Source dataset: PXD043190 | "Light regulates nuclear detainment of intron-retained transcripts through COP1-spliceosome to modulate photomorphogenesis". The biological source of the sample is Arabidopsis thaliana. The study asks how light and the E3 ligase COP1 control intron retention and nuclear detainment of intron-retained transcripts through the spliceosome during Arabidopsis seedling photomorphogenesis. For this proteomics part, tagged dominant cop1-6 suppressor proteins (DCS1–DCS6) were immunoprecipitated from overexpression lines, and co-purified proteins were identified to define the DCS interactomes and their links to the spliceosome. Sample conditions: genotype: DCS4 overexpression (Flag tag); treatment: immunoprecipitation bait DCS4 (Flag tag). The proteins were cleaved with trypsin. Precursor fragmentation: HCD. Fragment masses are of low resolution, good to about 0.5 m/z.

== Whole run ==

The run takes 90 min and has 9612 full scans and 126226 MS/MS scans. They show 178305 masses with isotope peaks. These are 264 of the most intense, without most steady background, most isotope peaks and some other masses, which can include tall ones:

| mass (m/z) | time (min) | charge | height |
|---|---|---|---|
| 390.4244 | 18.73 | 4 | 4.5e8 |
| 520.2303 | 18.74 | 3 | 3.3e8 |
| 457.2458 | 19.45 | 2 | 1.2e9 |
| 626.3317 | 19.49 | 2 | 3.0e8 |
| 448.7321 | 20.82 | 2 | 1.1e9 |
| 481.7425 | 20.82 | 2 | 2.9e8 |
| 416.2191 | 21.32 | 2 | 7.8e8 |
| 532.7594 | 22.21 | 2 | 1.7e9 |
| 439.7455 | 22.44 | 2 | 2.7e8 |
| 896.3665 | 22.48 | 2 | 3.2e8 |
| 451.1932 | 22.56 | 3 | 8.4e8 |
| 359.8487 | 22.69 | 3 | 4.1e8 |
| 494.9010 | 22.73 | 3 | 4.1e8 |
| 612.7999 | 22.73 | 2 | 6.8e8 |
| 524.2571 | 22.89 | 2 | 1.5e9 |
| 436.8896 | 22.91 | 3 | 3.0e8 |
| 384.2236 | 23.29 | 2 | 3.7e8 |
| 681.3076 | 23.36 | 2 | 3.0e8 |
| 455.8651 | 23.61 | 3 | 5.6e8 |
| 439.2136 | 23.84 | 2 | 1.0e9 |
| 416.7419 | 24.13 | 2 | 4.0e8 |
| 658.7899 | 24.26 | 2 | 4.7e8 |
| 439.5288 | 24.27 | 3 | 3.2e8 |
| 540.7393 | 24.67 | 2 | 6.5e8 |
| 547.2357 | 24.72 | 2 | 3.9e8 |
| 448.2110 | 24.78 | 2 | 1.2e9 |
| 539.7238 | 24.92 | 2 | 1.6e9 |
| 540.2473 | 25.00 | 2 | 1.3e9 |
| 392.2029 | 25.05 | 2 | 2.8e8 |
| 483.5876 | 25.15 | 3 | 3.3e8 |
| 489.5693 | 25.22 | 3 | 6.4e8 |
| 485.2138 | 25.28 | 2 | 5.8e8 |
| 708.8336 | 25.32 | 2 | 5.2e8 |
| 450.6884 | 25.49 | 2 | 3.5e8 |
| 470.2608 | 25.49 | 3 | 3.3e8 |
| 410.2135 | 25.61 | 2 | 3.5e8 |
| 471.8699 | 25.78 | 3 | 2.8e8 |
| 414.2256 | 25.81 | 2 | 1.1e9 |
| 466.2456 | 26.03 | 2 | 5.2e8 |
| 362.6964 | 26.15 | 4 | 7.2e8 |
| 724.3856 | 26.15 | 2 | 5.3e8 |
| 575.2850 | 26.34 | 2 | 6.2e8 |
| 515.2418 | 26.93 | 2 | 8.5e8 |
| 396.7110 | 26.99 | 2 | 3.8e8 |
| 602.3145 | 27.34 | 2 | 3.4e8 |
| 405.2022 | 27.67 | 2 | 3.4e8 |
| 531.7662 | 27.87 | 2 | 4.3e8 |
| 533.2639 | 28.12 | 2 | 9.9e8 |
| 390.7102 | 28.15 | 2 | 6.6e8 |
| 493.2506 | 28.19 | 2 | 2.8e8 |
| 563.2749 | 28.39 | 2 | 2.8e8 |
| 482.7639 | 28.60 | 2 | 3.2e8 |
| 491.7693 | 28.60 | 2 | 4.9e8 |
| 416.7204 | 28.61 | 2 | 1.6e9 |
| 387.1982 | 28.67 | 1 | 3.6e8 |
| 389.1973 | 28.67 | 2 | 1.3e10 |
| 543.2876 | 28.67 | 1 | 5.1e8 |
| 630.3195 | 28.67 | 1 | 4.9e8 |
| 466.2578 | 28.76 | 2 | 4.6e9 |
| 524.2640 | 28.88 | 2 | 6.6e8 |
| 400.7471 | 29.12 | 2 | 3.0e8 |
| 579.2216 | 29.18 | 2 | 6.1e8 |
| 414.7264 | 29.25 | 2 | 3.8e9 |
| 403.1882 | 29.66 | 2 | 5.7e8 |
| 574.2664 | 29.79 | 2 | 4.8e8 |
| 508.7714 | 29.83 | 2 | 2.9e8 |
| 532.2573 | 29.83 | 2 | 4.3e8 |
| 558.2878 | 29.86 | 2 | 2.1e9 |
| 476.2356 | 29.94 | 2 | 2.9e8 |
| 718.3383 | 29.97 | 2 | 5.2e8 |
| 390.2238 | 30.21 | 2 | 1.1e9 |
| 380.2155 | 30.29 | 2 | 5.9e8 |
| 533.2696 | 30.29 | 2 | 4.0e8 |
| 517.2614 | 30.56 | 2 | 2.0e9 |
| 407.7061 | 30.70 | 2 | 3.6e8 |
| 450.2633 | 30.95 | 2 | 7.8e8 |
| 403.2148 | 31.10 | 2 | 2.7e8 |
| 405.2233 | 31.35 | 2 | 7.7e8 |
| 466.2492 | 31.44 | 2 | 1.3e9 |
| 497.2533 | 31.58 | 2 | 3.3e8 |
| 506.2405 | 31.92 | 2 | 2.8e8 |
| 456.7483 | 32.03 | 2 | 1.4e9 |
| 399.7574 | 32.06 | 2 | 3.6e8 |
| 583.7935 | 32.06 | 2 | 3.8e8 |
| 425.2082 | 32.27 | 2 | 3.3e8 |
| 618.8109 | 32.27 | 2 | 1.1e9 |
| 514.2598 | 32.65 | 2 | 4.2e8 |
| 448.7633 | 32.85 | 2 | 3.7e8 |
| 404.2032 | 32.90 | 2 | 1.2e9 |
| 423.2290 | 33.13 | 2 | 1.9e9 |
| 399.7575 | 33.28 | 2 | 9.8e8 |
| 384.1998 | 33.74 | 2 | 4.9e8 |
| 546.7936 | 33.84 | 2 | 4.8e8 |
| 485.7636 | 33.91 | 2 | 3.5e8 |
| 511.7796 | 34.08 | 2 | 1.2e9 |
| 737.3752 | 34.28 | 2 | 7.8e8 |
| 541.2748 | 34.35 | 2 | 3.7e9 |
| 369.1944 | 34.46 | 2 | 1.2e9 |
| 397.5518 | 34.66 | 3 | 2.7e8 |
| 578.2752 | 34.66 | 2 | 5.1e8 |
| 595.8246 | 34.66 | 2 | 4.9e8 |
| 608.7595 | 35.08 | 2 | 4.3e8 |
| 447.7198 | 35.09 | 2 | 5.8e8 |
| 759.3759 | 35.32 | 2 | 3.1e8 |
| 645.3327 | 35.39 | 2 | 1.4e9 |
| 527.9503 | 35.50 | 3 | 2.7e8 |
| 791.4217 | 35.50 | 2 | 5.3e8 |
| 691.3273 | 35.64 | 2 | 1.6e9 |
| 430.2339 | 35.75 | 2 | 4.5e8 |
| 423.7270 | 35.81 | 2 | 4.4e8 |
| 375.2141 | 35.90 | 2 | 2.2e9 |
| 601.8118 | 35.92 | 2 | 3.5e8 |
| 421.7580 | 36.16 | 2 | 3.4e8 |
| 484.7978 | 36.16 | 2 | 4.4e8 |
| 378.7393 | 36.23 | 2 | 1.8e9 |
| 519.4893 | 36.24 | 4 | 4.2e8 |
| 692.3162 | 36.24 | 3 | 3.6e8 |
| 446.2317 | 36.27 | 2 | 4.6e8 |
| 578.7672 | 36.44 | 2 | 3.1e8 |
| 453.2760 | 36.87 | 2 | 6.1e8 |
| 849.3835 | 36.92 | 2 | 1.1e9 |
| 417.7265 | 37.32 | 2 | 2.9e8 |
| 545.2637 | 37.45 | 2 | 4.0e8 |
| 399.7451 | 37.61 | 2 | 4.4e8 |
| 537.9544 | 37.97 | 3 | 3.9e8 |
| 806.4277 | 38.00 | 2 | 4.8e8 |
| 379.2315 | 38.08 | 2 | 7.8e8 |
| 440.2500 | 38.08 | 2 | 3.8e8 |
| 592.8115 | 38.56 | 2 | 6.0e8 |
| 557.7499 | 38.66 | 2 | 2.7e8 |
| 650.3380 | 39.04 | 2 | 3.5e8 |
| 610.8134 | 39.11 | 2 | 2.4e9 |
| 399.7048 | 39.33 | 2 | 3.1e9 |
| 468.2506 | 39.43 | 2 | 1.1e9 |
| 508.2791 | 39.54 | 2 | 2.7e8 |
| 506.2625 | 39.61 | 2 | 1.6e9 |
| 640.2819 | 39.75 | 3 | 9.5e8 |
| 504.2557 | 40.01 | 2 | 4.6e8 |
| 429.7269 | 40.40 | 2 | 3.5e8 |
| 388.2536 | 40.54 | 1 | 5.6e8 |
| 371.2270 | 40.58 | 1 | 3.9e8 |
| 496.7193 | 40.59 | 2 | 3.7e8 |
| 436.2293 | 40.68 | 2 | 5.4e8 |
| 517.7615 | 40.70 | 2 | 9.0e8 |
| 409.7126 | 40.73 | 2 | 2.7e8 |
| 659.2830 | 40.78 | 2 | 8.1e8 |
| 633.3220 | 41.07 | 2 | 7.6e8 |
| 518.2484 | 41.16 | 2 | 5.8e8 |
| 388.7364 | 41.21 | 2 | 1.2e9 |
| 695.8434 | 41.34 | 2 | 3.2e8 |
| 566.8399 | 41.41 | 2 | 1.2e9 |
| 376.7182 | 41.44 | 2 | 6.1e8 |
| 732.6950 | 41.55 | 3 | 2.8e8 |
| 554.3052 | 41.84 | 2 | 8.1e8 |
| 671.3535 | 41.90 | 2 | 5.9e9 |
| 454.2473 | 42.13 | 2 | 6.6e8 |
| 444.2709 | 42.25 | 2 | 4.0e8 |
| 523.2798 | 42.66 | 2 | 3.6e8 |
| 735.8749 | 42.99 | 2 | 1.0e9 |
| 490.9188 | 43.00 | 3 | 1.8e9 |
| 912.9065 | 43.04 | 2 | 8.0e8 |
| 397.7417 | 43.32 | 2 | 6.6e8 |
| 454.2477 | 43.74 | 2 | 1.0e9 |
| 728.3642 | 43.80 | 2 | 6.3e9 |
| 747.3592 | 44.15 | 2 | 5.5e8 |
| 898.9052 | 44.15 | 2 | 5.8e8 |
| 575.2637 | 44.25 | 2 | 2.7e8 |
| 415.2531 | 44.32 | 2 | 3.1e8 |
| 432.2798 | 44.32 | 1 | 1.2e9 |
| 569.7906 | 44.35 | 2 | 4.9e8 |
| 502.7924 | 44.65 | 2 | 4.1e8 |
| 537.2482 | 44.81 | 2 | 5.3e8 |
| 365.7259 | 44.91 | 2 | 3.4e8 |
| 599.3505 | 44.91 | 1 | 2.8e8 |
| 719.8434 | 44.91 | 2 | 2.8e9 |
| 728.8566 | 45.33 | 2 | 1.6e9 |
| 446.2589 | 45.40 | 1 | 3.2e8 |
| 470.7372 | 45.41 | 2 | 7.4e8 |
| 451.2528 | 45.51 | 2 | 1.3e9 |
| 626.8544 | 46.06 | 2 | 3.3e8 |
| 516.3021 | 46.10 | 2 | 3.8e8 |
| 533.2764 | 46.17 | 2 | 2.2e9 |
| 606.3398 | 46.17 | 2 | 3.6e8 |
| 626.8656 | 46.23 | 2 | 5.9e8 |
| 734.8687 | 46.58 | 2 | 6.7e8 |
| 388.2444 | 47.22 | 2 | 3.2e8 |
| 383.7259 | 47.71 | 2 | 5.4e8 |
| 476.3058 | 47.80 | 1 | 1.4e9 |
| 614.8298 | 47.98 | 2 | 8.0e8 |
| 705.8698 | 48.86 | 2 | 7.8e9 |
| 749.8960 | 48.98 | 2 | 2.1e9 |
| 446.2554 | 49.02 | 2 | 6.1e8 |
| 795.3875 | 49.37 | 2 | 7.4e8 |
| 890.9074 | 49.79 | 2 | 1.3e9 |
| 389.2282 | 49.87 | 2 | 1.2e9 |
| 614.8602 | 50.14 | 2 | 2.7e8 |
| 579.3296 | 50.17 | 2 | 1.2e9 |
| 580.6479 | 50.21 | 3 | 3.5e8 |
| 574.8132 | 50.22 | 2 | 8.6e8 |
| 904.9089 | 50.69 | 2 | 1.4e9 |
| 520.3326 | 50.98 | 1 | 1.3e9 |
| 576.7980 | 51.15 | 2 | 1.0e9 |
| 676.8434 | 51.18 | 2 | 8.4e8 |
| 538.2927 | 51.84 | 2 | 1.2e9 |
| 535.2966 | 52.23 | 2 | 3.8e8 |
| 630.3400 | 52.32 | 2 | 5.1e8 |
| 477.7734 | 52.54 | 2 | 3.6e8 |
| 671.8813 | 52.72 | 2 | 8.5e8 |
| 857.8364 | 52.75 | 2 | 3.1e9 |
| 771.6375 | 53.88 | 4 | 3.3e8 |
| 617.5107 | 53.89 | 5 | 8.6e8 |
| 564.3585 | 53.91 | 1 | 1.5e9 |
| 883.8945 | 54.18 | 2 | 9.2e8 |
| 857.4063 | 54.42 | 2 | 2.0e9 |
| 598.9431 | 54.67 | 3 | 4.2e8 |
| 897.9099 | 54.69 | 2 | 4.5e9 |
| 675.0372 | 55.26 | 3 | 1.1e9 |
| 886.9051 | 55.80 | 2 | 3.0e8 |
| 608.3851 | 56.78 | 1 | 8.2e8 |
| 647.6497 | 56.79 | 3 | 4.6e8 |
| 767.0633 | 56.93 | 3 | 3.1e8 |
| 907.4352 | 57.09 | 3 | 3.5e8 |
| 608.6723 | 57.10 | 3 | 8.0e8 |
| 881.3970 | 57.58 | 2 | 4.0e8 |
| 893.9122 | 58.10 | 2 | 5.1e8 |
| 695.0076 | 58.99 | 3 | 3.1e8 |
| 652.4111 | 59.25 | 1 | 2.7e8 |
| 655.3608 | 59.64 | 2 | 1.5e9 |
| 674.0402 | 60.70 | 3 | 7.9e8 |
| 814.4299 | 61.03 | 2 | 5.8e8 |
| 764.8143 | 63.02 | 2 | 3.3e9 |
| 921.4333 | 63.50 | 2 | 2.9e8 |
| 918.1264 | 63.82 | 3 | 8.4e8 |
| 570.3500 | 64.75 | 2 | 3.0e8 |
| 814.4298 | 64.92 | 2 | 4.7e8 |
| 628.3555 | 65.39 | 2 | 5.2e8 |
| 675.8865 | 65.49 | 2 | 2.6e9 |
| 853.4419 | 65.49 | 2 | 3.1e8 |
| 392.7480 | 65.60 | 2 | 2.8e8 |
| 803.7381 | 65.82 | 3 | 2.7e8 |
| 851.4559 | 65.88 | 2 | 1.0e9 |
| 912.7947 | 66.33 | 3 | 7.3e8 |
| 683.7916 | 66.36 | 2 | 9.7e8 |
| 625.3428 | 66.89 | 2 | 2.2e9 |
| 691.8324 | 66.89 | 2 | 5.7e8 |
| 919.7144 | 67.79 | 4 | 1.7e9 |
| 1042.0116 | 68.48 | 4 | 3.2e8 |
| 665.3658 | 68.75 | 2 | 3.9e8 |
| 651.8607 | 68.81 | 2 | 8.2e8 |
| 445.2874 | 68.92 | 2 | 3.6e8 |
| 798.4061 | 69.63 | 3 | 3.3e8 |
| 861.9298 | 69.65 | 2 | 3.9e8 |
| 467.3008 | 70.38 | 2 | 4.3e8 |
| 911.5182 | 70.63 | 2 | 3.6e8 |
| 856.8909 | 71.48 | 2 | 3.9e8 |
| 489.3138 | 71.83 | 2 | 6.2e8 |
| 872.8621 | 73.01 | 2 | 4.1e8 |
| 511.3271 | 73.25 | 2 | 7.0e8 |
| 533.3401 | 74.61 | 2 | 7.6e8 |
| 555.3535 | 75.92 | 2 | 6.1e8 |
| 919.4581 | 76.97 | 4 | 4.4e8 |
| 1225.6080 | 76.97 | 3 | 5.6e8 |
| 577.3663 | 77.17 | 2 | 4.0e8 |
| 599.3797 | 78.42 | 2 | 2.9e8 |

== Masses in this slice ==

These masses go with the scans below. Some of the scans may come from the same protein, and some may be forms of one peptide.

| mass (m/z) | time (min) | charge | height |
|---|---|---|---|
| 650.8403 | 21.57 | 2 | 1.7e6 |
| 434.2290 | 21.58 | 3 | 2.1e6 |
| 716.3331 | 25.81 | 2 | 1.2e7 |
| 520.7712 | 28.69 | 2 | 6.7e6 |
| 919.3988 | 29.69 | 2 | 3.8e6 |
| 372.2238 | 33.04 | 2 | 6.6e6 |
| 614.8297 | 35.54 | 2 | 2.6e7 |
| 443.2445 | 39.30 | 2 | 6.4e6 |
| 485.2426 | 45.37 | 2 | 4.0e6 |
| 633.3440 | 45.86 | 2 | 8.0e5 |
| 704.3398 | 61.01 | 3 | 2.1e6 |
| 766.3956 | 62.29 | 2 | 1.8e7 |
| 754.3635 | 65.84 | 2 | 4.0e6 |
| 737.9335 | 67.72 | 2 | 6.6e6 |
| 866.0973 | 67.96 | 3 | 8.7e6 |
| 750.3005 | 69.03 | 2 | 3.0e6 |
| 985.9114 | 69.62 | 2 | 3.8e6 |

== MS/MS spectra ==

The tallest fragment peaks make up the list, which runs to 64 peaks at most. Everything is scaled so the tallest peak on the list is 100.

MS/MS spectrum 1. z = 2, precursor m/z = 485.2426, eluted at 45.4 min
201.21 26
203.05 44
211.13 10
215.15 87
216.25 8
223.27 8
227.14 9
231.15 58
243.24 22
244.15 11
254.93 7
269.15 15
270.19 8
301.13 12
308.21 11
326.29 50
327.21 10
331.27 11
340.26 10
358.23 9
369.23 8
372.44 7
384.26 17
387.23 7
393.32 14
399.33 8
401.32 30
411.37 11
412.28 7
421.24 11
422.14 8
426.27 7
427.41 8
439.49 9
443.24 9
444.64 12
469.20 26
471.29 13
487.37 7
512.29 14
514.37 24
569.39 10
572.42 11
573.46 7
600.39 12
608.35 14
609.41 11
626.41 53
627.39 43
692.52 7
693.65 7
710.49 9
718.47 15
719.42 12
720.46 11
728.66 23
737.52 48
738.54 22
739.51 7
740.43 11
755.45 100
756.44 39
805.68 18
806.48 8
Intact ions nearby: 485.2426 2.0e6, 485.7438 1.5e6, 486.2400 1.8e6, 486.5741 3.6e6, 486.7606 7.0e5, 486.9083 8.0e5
Ion assignments: 269.15 [y2]; 326.29 [y3]; 512.29 [y4]; 569.39 [y5]; 626.41 [y6]; 755.45 [y7]; 215.15 [b2]; 401.32 [b4]; 308.21 [y3-H2O]; 756.44 [y7 isotope]
Peptide call: TLEGGWGLH [99%]
Protein: Starch synthase 2, chloroplastic/amyloplastic (SS2, Q9MAC8)

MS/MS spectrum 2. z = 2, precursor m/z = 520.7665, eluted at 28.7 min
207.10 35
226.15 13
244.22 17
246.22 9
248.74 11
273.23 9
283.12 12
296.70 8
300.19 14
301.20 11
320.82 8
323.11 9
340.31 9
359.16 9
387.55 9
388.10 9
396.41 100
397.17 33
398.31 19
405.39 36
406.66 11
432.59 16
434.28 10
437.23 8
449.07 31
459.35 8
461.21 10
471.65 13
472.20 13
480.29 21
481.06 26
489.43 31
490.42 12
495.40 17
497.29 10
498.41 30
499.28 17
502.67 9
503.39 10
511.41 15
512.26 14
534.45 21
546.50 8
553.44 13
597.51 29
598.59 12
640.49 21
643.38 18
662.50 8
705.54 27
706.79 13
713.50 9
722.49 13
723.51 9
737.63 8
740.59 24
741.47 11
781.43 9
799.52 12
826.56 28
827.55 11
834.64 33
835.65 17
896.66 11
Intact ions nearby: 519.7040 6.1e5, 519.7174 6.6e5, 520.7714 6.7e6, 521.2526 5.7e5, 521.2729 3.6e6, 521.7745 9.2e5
Ion assignments: 207.10 [y2]; 449.07 [y4]; 546.50 [y5]; 643.38 [y6]; 740.59 [y7]; 495.40 [b5]; 705.54 [b7]; 834.64 [b8]; 283.12 [b3-H2O]; 273.23 [a3]; 741.47 [y7 isotope]; 835.65 [b8 isotope]
Peptide call: GDKPPPLETS [99%]
Protein: Protein PLASTID TRANSCRIPTIONALLY ACTIVE 10 (PTAC10, F4JF21)

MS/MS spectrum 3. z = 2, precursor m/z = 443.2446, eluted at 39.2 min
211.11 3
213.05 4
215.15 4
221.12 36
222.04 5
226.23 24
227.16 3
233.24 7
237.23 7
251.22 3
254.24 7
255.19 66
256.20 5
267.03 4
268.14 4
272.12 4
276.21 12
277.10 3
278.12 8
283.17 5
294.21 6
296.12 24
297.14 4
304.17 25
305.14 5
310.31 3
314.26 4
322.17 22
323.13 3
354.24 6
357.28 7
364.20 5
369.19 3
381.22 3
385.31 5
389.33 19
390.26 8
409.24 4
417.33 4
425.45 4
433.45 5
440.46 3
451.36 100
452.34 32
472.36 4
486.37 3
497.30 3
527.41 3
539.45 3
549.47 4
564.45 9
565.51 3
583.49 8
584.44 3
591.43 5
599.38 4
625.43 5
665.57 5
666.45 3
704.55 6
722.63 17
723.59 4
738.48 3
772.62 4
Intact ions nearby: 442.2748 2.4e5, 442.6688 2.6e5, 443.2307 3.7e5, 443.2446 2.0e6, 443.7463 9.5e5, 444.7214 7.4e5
Ion assignments: 255.19 [y2]; 354.24 [y3]; 451.36 [y4]; 226.23 [y4++]; 564.45 [y5]; 722.63 [y7]; 221.12 [b2]; 322.17 [b3]; 704.55 [y7-H2O]; 304.17 [b3-H2O]; 417.33 [b4-H2O]; 294.21 [a3]; 452.34 [y4 isotope]; 565.51 [y5 isotope]; 723.59 [y7 isotope]
Peptide call: YGTIPVVH [99%]
Protein: Starch synthase 2, chloroplastic/amyloplastic (SS2, Q9MAC8) (or a close relative)

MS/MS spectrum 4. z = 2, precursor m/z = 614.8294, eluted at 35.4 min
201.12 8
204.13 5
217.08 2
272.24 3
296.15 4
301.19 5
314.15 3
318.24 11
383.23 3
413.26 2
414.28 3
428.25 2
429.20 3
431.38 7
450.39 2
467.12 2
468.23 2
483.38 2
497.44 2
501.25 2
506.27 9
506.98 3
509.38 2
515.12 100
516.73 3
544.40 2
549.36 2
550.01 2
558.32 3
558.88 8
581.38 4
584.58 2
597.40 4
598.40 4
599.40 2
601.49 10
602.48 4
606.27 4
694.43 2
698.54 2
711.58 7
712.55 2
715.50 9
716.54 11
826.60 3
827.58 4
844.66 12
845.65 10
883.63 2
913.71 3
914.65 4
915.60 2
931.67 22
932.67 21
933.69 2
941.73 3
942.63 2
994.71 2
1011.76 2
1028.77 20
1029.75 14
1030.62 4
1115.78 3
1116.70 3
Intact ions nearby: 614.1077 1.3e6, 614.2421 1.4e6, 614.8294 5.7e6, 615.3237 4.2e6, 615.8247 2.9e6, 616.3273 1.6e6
Ion assignments: 204.13 [y2]; 318.24 [y3]; 431.38 [y4]; 544.40 [y5]; 601.49 [y6]; 715.50 [y7]; 844.66 [y8]; 931.67 [y9]; 1028.77 [y10]; 515.12 [y10++]; 1115.78 [y11]; 201.12 [b2]; 698.54 [y7-NH3]; 826.60 [y8-H2O]; 827.58 [y8-NH3]; 913.71 [y9-H2O]; 914.65 [y9-NH3]; 1011.76 [y10-NH3]; 602.48 [y6 isotope]; 915.60 [y9-NH3 isotope]; 1029.75 [y10 isotope]
Peptide call: ISPSENGLINGK [99%]
Protein: Protein AIG2 B (AIG2B, Q9MBH2)

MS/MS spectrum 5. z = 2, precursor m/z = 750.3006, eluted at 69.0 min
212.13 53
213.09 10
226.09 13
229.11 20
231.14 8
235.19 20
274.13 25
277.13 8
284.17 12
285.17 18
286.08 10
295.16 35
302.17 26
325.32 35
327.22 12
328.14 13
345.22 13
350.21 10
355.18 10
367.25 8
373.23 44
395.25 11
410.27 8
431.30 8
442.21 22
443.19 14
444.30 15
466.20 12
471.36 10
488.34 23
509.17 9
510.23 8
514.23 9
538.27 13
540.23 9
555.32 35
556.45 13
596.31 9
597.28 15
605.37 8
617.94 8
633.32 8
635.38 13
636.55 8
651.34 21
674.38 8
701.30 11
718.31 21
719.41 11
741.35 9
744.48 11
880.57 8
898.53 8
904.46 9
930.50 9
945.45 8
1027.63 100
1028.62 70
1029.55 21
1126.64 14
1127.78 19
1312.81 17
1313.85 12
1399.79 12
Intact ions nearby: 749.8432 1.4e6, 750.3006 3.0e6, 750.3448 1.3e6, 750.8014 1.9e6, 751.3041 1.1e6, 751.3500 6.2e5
Ion assignments: 295.16 [y2]; 410.27 [y3]; 596.31 [y4]; 945.45 [y7]; 231.14 [b2]; 328.14 [b3]; 442.21 [b4]; 555.32 [b5]; 718.31 [b6]; 904.46 [b8]; 277.13 [y2-H2O]; 538.27 [b5-NH3]; 701.30 [b6-NH3]; 741.35 [parent-H2O++]; 556.45 [b5 isotope]; 719.41 [b6 isotope]
Peptide call: DDPNLYGEWDFE [99%]
Protein: Protein AIG2 B (AIG2B, Q9MBH2)

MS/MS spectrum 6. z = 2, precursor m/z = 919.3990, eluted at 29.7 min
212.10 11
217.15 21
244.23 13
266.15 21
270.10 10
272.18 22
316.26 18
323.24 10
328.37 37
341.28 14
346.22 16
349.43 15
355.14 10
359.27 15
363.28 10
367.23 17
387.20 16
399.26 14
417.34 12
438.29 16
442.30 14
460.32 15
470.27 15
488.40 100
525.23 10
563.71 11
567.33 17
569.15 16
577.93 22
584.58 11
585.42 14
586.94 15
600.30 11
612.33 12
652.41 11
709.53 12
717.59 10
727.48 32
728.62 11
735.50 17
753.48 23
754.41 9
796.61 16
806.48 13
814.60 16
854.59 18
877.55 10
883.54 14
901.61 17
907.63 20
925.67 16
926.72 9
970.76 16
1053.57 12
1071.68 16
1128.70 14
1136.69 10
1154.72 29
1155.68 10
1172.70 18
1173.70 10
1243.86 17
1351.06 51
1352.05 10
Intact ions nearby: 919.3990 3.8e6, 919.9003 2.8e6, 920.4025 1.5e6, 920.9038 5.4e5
Ion assignments: 363.28 [y4]; 1351.06 [y15]; 272.18 [b3]; 387.20 [b4]; 488.40 [b5]; 585.42 [b6]; 753.48 [b8]; 854.59 [b9]; 925.67 [b10]; 470.27 [b5-H2O]; 567.33 [b6-H2O]; 735.50 [b8-H2O]; 907.63 [b10-H2O]; 359.27 [a4]; 460.32 [a5]; 244.23 [a3 or y3-H2O]; 754.41 [b8 isotope]; 926.72 [b10 isotope]; 1352.05 [y15 isotope]
Peptide call: AAEDTPPATASSDSSSTTAA [90%]
Protein: Photosystem I reaction center subunit IV B, chloroplastic (PSAE2, Q9S714)

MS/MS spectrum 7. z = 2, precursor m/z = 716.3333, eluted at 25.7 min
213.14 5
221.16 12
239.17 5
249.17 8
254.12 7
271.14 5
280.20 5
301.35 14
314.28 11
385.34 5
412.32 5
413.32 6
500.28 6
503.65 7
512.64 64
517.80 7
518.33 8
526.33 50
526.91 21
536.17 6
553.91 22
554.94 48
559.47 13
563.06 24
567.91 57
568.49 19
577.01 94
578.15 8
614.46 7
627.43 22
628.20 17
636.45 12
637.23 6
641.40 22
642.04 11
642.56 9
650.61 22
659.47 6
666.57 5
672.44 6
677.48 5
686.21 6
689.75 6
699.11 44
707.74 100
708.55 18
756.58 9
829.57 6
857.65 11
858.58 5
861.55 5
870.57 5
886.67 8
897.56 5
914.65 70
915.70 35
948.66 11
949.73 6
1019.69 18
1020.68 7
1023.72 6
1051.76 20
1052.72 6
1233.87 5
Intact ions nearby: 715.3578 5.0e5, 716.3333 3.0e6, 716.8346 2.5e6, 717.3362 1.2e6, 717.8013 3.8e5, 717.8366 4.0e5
Ion assignments: 301.35 [y3]; 861.55 [y8]; 948.66 [y9]; 1019.69 [y10]; 314.28 [b3]; 412.32 [y4-H2O]; 526.33 [y5-H2O]; 627.43 [y6-H2O]; 870.57 [b9-H2O]; 385.34 [a4]; 707.74 [parent-H2O++]; 949.73 [y9 isotope]; 1020.68 [y10 isotope]
Peptide call: TPDVASSETNEPGK [55%]; something else [45%]
Protein: Starch synthase 2, chloroplastic/amyloplastic (SS2, Q9MAC8), if the peptide is right

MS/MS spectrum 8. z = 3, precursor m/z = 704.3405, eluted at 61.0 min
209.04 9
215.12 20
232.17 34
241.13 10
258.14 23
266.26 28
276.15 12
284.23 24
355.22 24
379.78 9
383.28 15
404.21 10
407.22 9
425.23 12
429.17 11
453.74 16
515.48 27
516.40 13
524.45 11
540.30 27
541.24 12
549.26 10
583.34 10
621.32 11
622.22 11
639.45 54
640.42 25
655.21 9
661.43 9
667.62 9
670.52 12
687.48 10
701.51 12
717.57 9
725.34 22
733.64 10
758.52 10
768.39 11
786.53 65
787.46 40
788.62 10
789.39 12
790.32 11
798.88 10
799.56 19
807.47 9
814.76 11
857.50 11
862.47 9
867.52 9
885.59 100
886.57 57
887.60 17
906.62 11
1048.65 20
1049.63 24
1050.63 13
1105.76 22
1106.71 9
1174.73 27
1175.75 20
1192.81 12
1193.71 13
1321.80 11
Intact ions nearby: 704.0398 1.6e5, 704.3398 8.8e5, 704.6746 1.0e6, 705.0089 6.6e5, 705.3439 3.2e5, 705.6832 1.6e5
Ion assignments: 232.17 [y2]; 515.48 [y5]; 540.30 [b5]; 639.45 [b6]; 786.53 [b7]; 885.59 [b8]; 1048.65 [b9]; 1105.76 [b10]; 1192.81 [b11]; 670.52 [b12++]; 867.52 [b8-H2O]; 661.43 [b12-H2O++]; 758.52 [a7]; 541.24 [b5 isotope]; 640.42 [b6 isotope]; 787.46 [b7 isotope]; 886.57 [b8 isotope]; 1106.71 [b10 isotope]
Peptide call: SLSHDVFVYGSFQEPSVVN [99%]
Protein: Protein AIG2 B (AIG2B, Q9MBH2)

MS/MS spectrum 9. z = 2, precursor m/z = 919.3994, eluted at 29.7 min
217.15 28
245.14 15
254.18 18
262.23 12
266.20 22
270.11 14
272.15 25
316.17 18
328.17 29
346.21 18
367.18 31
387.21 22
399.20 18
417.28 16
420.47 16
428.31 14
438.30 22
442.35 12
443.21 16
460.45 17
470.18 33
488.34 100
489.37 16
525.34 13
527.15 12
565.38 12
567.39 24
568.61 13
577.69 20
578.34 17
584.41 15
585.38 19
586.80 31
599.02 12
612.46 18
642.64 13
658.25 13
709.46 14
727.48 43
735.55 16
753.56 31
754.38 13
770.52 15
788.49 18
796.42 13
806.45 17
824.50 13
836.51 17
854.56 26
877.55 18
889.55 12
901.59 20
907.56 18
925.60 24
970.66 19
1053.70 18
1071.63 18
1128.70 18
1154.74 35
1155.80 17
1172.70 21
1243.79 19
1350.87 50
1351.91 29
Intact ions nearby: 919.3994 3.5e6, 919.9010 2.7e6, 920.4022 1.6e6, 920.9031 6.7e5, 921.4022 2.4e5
Same precursor as scan 6 and at about the same time. The peaks in common include scan 6's b3, b4, b5, b6, b8, b9, b10 and y15.
Ion assignments: 262.23 [y3]; 1350.87 [y15]; 272.15 [b3]; 387.21 [b4]; 488.34 [b5]; 585.38 [b6]; 753.56 [b8]; 854.56 [b9]; 925.60 [b10]; 254.18 [b3-H2O]; 470.18 [b5-H2O]; 567.39 [b6-H2O]; 735.55 [b8-H2O]; 836.51 [b9-H2O]; 907.56 [b10-H2O]; 460.45 [a5]; 489.37 [b5 isotope]; 754.38 [b8 isotope]; 1351.91 [y15 isotope]
Peptide call: AAEDTPPATASSDSSSTTAA [90%]
Protein: Photosystem I reaction center subunit IV B, chloroplastic (PSAE2, Q9S714)

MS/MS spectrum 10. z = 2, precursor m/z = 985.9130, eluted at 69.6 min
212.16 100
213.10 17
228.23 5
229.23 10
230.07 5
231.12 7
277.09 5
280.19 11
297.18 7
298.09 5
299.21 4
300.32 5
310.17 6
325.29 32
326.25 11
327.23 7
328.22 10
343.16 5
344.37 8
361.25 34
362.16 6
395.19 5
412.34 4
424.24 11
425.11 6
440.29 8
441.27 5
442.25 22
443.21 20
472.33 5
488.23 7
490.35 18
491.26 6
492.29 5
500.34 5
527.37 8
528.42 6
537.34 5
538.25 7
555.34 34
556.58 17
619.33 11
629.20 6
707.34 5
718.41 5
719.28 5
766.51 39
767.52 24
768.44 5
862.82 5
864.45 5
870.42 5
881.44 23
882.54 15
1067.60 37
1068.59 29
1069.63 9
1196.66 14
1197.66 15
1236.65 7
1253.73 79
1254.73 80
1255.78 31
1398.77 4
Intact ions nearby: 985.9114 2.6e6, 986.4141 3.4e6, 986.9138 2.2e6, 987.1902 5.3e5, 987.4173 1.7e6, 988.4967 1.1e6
Compared with scan 5, this peptide measures about 471.22 Da heavier. Shared peaks include that scan's b2, b3, b4, b5 and b6. Shifted by that mass: scan 5's y2 to 766.51 (y5 here), y3 to 881.44 (y6 here), y4 to 1067.60 (y7 here).
Ion assignments: 361.25 [y2]; 490.35 [y3]; 619.33 [y4]; 766.51 [y5]; 881.44 [y6]; 1067.60 [y7]; 1196.66 [y8]; 1253.73 [y9]; 231.12 [b2]; 328.22 [b3]; 442.25 [b4]; 555.34 [b5]; 718.41 [b6]; 344.37 [y2-NH3]; 472.33 [y3-H2O]; 864.45 [y6-NH3]; 1236.65 [y9-NH3]; 1398.77 [y10-H2O]; 310.17 [b3-H2O]; 424.24 [b4-H2O]; 537.34 [b5-H2O]; 538.25 [b5-NH3]; 300.32 [a3]; 527.37 [a5]; 362.16 [y2 isotope]; 491.26 [y3 isotope]; 767.52 [y5 isotope]; 882.54 [y6 isotope]; 1068.59 [y7 isotope]
Peptide call: DDPNLYGEWDFEEWR [99%]
Protein: Protein AIG2 B (AIG2B, Q9MBH2)

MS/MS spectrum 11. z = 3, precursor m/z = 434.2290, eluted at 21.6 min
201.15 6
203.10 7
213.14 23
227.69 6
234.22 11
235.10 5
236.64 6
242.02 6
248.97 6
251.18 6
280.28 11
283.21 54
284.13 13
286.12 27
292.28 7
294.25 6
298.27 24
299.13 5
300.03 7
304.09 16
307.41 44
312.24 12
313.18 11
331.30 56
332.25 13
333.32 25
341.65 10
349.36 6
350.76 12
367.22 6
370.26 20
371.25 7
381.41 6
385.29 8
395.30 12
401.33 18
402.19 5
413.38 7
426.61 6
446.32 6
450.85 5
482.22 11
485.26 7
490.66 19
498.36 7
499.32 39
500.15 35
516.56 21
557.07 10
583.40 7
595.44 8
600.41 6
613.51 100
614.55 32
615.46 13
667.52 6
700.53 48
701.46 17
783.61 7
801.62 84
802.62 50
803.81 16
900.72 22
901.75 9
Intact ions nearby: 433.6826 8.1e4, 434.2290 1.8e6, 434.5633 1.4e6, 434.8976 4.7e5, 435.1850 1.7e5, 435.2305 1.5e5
Ion assignments: 234.22 [y2]; 331.30 [y3]; 516.56 [y5]; 613.51 [y6]; 307.41 [y6++]; 700.53 [y7]; 350.76 [y7++]; 801.62 [y8]; 900.72 [y9]; 450.85 [y9++]; 499.32 [y10++]; 557.07 [y11++]; 600.41 [y12++]; 498.36 [y5-H2O]; 595.44 [y6-H2O]; 298.27 [y6-H2O++]; 783.61 [y8-H2O]; 583.40 [b6-H2O]; 292.28 [b6-H2O++]; 401.33 [b4 or y8++]; 614.55 [y6 isotope]; 701.46 [y7 isotope]; 802.62 [y8 isotope]; 901.75 [y9 isotope]
Peptide call: TSDPVTSPGKPSK [99%]
Protein: Starch synthase 2, chloroplastic/amyloplastic (SS2, Q9MAC8)

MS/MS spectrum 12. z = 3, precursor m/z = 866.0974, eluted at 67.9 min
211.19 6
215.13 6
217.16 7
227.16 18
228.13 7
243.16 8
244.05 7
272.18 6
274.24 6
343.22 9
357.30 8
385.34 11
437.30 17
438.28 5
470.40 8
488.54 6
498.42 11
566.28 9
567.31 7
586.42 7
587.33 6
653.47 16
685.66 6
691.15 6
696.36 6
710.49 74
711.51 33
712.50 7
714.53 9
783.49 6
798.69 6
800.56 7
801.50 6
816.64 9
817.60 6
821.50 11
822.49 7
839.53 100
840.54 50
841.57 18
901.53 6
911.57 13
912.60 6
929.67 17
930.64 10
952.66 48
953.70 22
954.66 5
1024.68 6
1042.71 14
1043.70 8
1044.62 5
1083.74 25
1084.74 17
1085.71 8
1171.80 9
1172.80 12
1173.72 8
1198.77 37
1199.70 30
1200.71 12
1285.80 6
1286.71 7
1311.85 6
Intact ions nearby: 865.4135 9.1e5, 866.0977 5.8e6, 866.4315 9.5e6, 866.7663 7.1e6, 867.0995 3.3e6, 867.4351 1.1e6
Ion assignments: 274.24 [y2]; 437.30 [y3]; 566.28 [y4]; 653.47 [y5]; 710.49 [y6]; 839.53 [y7]; 952.66 [y8]; 1083.74 [y9]; 1198.77 [y10]; 1311.85 [y11]; 385.34 [b4]; 498.42 [b5]; 714.53 [b7]; 929.67 [b9]; 1042.71 [b10]; 1171.80 [b11]; 586.42 [b11++]; 1285.80 [b12]; 821.50 [y7-H2O]; 783.49 [b8-H2O]; 911.57 [b9-H2O]; 1024.68 [b10-H2O]; 691.15 [b13-H2O++]; 438.28 [y3 isotope]; 711.51 [y6 isotope]; 840.54 [y7 isotope]; 930.64 [b9 isotope]; 953.70 [y8 isotope]; 1043.70 [b10 isotope]; 1084.74 [y9 isotope]; 1199.70 [y10 isotope]
Peptide call: ILTGLTDSQLENLDMIEGSEYVR [99%]
Protein: Protein AIG2 B (AIG2B, Q9MBH2)

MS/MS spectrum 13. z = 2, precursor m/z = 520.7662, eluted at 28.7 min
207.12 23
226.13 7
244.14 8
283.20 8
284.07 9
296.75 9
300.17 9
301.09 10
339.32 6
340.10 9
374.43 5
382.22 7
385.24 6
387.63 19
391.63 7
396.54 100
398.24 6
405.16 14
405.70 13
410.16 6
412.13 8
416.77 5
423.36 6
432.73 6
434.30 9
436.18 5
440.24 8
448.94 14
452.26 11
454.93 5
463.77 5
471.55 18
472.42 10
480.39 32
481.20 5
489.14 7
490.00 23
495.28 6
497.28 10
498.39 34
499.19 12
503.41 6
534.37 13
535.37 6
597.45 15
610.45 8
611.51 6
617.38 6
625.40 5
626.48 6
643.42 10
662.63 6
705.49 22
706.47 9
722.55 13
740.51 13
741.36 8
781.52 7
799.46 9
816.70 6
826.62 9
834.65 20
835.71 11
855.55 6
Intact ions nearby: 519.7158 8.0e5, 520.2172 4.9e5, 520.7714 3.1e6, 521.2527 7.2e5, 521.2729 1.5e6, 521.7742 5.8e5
Same precursor as scan 2 and at about the same time. Recurring here: scan 2's b5, b7, b8, y2, y6 and y7.
Ion assignments: 207.12 [y2]; 643.42 [y6]; 740.51 [y7]; 301.09 [b3]; 398.24 [b4]; 495.28 [b5]; 705.49 [b7]; 834.65 [b8]; 625.40 [y6-H2O]; 283.20 [b3-H2O]; 284.07 [b3-NH3]; 706.47 [b7 isotope]; 741.36 [y7 isotope]; 835.71 [b8 isotope]
Peptide call: GDKPPPLETS [99%]
Protein: Protein PLASTID TRANSCRIPTIONALLY ACTIVE 10 (PTAC10, F4JF21)

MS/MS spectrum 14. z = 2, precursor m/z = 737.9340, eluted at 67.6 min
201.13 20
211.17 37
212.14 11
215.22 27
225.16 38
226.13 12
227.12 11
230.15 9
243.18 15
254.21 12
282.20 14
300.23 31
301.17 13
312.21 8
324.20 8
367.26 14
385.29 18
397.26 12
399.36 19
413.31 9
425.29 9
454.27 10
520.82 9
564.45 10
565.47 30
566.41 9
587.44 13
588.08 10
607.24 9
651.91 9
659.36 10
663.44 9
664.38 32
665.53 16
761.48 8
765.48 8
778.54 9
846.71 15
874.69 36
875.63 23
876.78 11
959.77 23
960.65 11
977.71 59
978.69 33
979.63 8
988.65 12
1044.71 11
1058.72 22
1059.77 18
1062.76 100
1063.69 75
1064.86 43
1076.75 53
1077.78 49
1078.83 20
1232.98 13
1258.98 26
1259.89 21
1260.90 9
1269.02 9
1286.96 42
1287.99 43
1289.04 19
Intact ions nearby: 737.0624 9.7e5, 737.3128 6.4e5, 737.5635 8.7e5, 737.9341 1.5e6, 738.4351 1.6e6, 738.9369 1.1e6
Ion assignments: 399.36 [y4]; 1062.76 [y10]; 1232.98 [y12]; 243.18 [b2]; 300.23 [b3]; 413.31 [b4]; 765.48 [b7]; 977.71 [b9]; 1076.75 [b10]; 1286.96 [b12]; 1044.71 [y10-H2O]; 225.16 [b2-H2O]; 282.20 [b3-H2O]; 1058.72 [b10-H2O]; 215.22 [a2]; 385.29 [a4]; 978.69 [b9 isotope]; 1059.77 [b10-H2O isotope]; 1063.69 [y10 isotope]
Peptide call: ELGLPVRPDVPLIG [99%]
Protein: Starch synthase 2, chloroplastic/amyloplastic (SS2, Q9MAC8)

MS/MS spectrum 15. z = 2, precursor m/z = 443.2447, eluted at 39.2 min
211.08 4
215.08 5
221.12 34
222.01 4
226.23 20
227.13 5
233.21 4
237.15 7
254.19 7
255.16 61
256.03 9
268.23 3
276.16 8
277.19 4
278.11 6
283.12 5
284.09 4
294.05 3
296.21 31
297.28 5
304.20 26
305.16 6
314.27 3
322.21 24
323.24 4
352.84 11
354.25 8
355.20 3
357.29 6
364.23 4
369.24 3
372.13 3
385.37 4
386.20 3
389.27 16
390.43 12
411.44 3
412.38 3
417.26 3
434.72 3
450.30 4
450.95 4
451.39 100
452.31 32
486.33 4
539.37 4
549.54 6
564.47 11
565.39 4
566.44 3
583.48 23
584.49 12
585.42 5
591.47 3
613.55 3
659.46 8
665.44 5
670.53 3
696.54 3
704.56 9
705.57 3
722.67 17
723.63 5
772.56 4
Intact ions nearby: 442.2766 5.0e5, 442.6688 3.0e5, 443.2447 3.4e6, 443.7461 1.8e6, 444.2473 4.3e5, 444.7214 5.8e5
Same precursor as scan 3 and at about the same time. Recurring here: scan 3's b2, b3, y2, y3, y4, y4++, y5 and y7.
Ion assignments: 255.16 [y2]; 354.25 [y3]; 451.39 [y4]; 226.23 [y4++]; 564.47 [y5]; 665.44 [y6]; 722.67 [y7]; 221.12 [b2]; 322.21 [b3]; 237.15 [y2-H2O]; 704.56 [y7-H2O]; 352.84 [y7-H2O++]; 304.20 [b3-H2O]; 417.26 [b4-H2O]; 355.20 [y3 isotope]; 452.31 [y4 isotope]; 565.39 [y5 isotope]; 705.57 [y7-H2O isotope]; 723.63 [y7 isotope]
Peptide call: YGTIPVVH [99%]
Protein: Starch synthase 2, chloroplastic/amyloplastic (SS2, Q9MAC8) (or a close relative)

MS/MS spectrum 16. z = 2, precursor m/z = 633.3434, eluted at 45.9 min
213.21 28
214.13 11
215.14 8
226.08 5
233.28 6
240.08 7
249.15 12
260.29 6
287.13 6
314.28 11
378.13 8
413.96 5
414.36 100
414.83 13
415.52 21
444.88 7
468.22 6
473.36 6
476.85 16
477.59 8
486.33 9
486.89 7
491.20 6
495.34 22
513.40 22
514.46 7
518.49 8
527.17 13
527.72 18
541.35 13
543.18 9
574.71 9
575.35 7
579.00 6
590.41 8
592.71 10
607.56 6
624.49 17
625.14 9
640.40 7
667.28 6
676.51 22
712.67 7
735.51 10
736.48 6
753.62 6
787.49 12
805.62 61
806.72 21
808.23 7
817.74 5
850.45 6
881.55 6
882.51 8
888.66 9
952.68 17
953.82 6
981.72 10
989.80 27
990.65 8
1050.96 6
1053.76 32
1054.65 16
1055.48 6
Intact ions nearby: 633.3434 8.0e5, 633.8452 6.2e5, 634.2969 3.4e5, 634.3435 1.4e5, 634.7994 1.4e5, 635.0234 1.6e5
Ion assignments: 260.29 [y2]; 414.36 [y4]; 513.40 [y5]; 676.51 [y6]; 805.62 [y7]; 952.68 [y8]; 476.85 [y8++]; 1053.76 [y9]; 213.21 [b2]; 314.28 [b3]; 590.41 [b5]; 787.49 [y7-H2O]; 735.51 [b6-H2O]; 624.49 [parent-H2O++]; 514.46 [y5 isotope]; 736.48 [b6-H2O isotope]; 806.72 [y7 isotope]; 953.82 [y8 isotope]; 1054.65 [y9 isotope]
Peptide call: VLTM[Oxidation]EYVPGIK [99%]
Protein: Protein ACTIVITY OF BC1 COMPLEX KINASE 8, chloroplastic (ABC1K8, Q93Y08)

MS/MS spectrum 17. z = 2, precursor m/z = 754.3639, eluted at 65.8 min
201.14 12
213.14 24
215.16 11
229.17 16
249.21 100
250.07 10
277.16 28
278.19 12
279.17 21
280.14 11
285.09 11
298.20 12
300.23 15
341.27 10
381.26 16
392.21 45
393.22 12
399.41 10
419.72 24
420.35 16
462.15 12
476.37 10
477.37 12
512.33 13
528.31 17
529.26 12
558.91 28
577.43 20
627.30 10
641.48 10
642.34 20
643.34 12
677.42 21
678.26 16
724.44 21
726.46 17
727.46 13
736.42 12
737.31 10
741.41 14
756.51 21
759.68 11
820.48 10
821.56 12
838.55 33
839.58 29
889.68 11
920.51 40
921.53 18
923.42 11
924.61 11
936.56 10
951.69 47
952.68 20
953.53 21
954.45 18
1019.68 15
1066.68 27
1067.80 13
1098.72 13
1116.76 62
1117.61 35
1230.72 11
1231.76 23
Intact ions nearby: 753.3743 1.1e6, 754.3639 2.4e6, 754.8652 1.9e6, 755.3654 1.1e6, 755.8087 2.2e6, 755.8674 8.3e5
Ion assignments: 279.17 [y2]; 677.42 [y5]; 920.51 [y8]; 1019.68 [y9]; 1116.76 [y10]; 1231.76 [y11]; 277.16 [b2]; 392.21 [b3]; 627.30 [b6-H2O]; 249.21 [a2]; 921.53 [y8 isotope]; 1117.61 [y10 isotope]
Peptide call: LYDPVGGEHFNIF [99%]
Protein: Starch synthase 2, chloroplastic/amyloplastic (SS2, Q9MAC8)

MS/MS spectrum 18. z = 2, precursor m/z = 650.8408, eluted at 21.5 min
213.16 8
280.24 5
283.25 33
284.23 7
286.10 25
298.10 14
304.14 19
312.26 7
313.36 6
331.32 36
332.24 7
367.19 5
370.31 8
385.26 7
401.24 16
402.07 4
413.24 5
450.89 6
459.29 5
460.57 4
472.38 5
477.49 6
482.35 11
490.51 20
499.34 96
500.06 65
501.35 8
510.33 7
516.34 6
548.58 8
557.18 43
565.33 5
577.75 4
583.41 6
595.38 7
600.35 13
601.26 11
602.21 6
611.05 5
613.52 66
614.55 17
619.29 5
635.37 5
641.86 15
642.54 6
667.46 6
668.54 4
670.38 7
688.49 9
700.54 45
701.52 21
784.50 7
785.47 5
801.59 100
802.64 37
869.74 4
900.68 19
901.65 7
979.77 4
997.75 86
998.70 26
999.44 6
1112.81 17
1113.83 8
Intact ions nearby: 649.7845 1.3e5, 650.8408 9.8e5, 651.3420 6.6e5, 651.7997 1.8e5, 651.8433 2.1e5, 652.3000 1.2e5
Same neutral mass as scan 11, in a different charge state and at about the same time. Recurring here: that scan's y6, y7, y8, y9, y9++, y10++, y11++ and y12++.
Ion assignments: 331.32 [y3]; 459.29 [y4]; 516.34 [y5]; 613.52 [y6]; 700.54 [y7]; 801.59 [y8]; 900.68 [y9]; 450.89 [y9++]; 997.75 [y10]; 499.34 [y10++]; 1112.81 [y11]; 557.18 [y11++]; 600.35 [y12++]; 304.14 [b3]; 401.24 [b4]; 688.49 [b7]; 785.47 [b8]; 784.50 [y8-NH3]; 979.77 [y10-H2O]; 490.51 [y10-H2O++]; 286.10 [b3-H2O]; 482.35 [b5-H2O]; 583.41 [b6-H2O]; 670.38 [b7-H2O]; 472.38 [a5]; 641.86 [parent-H2O++]; 402.07 [b4 isotope]; 614.55 [y6 isotope]; 701.52 [y7 isotope]; 802.64 [y8 isotope]; 901.65 [y9 isotope]; 998.70 [y10 isotope]; 1113.83 [y11 isotope]
Peptide call: TSDPVTSPGKPSK [99%]
Protein: Starch synthase 2, chloroplastic/amyloplastic (SS2, Q9MAC8)

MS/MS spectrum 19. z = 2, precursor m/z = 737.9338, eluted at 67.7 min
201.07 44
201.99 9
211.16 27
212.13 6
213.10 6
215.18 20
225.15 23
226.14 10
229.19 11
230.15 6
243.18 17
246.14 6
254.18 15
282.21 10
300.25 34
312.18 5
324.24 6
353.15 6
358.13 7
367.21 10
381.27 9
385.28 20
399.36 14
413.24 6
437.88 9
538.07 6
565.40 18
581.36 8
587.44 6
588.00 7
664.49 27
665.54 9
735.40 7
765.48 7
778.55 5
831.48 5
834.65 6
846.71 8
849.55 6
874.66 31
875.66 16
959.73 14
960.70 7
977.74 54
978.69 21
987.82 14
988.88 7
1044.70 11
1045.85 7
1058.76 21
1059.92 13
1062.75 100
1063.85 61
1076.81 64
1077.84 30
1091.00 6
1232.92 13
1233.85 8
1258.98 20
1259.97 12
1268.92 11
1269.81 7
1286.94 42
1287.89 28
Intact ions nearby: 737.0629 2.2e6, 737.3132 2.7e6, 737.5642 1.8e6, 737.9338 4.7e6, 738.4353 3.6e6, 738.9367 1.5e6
The same precursor as scan 14 and at about the same time. Shared peaks include scan 14's b4, b7, b9, b10, b12, y4, y10 and y12.
Ion assignments: 399.36 [y4]; 1062.75 [y10]; 1232.92 [y12]; 243.18 [b2]; 300.25 [b3]; 413.24 [b4]; 765.48 [b7]; 977.74 [b9]; 1076.81 [b10]; 587.44 [b11++]; 1286.94 [b12]; 381.27 [y4-H2O]; 849.55 [y8-NH3]; 1044.70 [y10-H2O]; 225.15 [b2-H2O]; 282.21 [b3-H2O]; 959.73 [b9-H2O]; 1058.76 [b10-H2O]; 1268.92 [b12-H2O]; 215.18 [a2]; 385.28 [a4]; 581.36 [a6]; 834.65 [a8]; 978.69 [b9 isotope]; 1059.92 [b10-H2O isotope]; 1063.85 [y10 isotope]; 1077.84 [b10 isotope]; 1233.85 [y12 isotope]; 1287.89 [b12 isotope]
Peptide call: ELGLPVRPDVPLIG [99%]
Protein: Starch synthase 2, chloroplastic/amyloplastic (SS2, Q9MAC8)

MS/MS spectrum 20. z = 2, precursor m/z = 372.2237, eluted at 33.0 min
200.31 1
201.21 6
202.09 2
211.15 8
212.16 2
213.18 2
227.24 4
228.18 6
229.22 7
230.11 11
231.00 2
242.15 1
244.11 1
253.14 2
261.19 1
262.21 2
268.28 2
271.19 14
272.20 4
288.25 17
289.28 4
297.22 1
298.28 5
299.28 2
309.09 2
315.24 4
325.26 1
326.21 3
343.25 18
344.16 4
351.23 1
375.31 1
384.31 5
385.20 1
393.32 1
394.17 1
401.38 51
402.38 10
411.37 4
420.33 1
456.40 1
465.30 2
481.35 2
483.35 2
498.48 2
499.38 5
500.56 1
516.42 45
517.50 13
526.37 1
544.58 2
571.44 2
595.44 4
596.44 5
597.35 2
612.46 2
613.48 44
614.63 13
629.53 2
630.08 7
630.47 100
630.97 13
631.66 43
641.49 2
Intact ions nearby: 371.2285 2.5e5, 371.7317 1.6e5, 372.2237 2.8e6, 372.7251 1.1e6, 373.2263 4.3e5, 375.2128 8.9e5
Ion assignments: -
Peptide call: no reliable match

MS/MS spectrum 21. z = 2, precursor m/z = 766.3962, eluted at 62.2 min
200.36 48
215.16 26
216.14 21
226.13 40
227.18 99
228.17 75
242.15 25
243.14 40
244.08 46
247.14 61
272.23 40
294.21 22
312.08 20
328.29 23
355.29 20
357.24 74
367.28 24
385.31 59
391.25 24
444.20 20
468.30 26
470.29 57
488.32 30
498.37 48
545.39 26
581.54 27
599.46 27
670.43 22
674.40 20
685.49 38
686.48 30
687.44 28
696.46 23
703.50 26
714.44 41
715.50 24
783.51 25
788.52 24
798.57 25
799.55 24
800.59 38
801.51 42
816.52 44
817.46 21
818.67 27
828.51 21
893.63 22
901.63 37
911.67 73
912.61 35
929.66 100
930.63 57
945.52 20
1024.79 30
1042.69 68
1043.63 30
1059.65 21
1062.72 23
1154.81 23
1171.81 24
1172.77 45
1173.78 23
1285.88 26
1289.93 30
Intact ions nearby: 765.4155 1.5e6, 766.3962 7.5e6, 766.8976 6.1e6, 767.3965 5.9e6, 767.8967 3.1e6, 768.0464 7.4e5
Against scan 12, this peptide measures about 1064.49 Da lighter. Shared peaks include that scan's b4, b5, b7, b9, b10 and b11. Moved by the same mass: that scan's y11 to 247.14 (y2 here).
Ion assignments: 247.14 [y2]; 227.18 [b2]; 328.29 [b3]; 385.31 [b4]; 498.37 [b5]; 599.46 [b6]; 714.44 [b7]; 801.51 [b8]; 929.66 [b9]; 1042.69 [b10]; 1171.81 [b11]; 367.28 [b4-H2O]; 581.54 [b6-H2O]; 696.46 [b7-H2O]; 783.51 [b8-H2O]; 715.50 [b7 isotope]; 930.63 [b9 isotope]; 1043.63 [b10 isotope]
Peptide call: ILTGLTDSQLENLD [99%]
Protein: Protein AIG2 B (AIG2B, Q9MBH2)

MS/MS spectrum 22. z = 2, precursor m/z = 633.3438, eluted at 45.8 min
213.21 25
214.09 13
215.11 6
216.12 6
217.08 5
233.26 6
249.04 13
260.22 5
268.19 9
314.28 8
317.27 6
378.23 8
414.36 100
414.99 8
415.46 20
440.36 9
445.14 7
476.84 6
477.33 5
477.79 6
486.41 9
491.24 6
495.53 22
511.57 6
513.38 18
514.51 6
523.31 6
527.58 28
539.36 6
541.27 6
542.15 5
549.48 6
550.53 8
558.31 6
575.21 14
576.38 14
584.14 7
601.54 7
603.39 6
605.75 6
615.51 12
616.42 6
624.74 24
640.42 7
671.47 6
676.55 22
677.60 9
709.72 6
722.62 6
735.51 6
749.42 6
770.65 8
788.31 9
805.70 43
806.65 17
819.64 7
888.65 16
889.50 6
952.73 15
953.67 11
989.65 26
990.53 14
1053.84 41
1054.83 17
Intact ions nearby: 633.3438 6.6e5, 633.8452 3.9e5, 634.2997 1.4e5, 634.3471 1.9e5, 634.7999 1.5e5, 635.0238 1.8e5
The same precursor as scan 16 and at about the same time. Recurring here: scan 16's y2, y4, y5, y6, y7, y8, y8++ and y9.
Ion assignments: 260.22 [y2]; 317.27 [y3]; 414.36 [y4]; 513.38 [y5]; 676.55 [y6]; 805.70 [y7]; 952.73 [y8]; 476.84 [y8++]; 1053.84 [y9]; 527.58 [y9++]; 584.14 [y10++]; 213.21 [b2]; 314.28 [b3]; 735.51 [b6-H2O]; 624.74 [parent-H2O++]; 514.51 [y5 isotope]; 677.60 [y6 isotope]; 806.65 [y7 isotope]; 953.67 [y8 isotope]; 1054.83 [y9 isotope]
Peptide call: VLTM[Oxidation]EYVPGIK [99%]
Protein: Protein ACTIVITY OF BC1 COMPLEX KINASE 8, chloroplastic (ABC1K8, Q93Y08)

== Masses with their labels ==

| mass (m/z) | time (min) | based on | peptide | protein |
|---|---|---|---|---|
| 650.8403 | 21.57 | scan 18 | TSDPVTSPGKPSK | SS2 |
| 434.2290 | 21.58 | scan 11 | TSDPVTSPGKPSK | SS2 |
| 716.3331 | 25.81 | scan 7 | TPDVASSETNEPGK (uncertain) | SS2, if the peptide is right |
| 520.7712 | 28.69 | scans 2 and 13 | GDKPPPLETS | PTAC10 |
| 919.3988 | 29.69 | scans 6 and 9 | AAEDTPPATASSDSSSTTAA | PSAE2 |
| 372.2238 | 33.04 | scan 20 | unlabelled | - |
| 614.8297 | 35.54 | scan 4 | ISPSENGLINGK | AIG2B |
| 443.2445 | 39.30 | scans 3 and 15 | YGTIPVVH | SS2 (or a close relative) |
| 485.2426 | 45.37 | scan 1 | TLEGGWGLH | SS2 |
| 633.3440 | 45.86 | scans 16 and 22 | VLTM[Oxidation]EYVPGIK | ABC1K8 |
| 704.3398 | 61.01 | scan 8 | SLSHDVFVYGSFQEPSVVN | AIG2B |
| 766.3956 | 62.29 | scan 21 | ILTGLTDSQLENLD | AIG2B |
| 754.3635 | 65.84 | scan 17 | LYDPVGGEHFNIF | SS2 |
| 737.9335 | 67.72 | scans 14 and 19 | ELGLPVRPDVPLIG | SS2 |
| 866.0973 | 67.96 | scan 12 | ILTGLTDSQLENLDMIEGSEYVR | AIG2B |
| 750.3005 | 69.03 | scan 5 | DDPNLYGEWDFE | AIG2B |
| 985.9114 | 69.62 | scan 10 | DDPNLYGEWDFEEWR | AIG2B |

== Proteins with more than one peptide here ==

- Scans 1, 3, 11, 14, 15, 17, 18 and 19: 5 peptides of Starch synthase 2, chloroplastic/amyloplastic (SS2, Q9MAC8). These scans cover residues 229-241, 497-509, 532-540, 597-610 and 703-710 of its 792 residues. 1 of the peptides could also come from a close relative. Scan 7 may belong here too.
- Scans 4, 5, 8, 10, 12 and 21: 6 peptides of Protein AIG2 B (AIG2B, Q9MBH2). These scans cover residues 7-25, 55-89 and 114-128 of its 169 residues.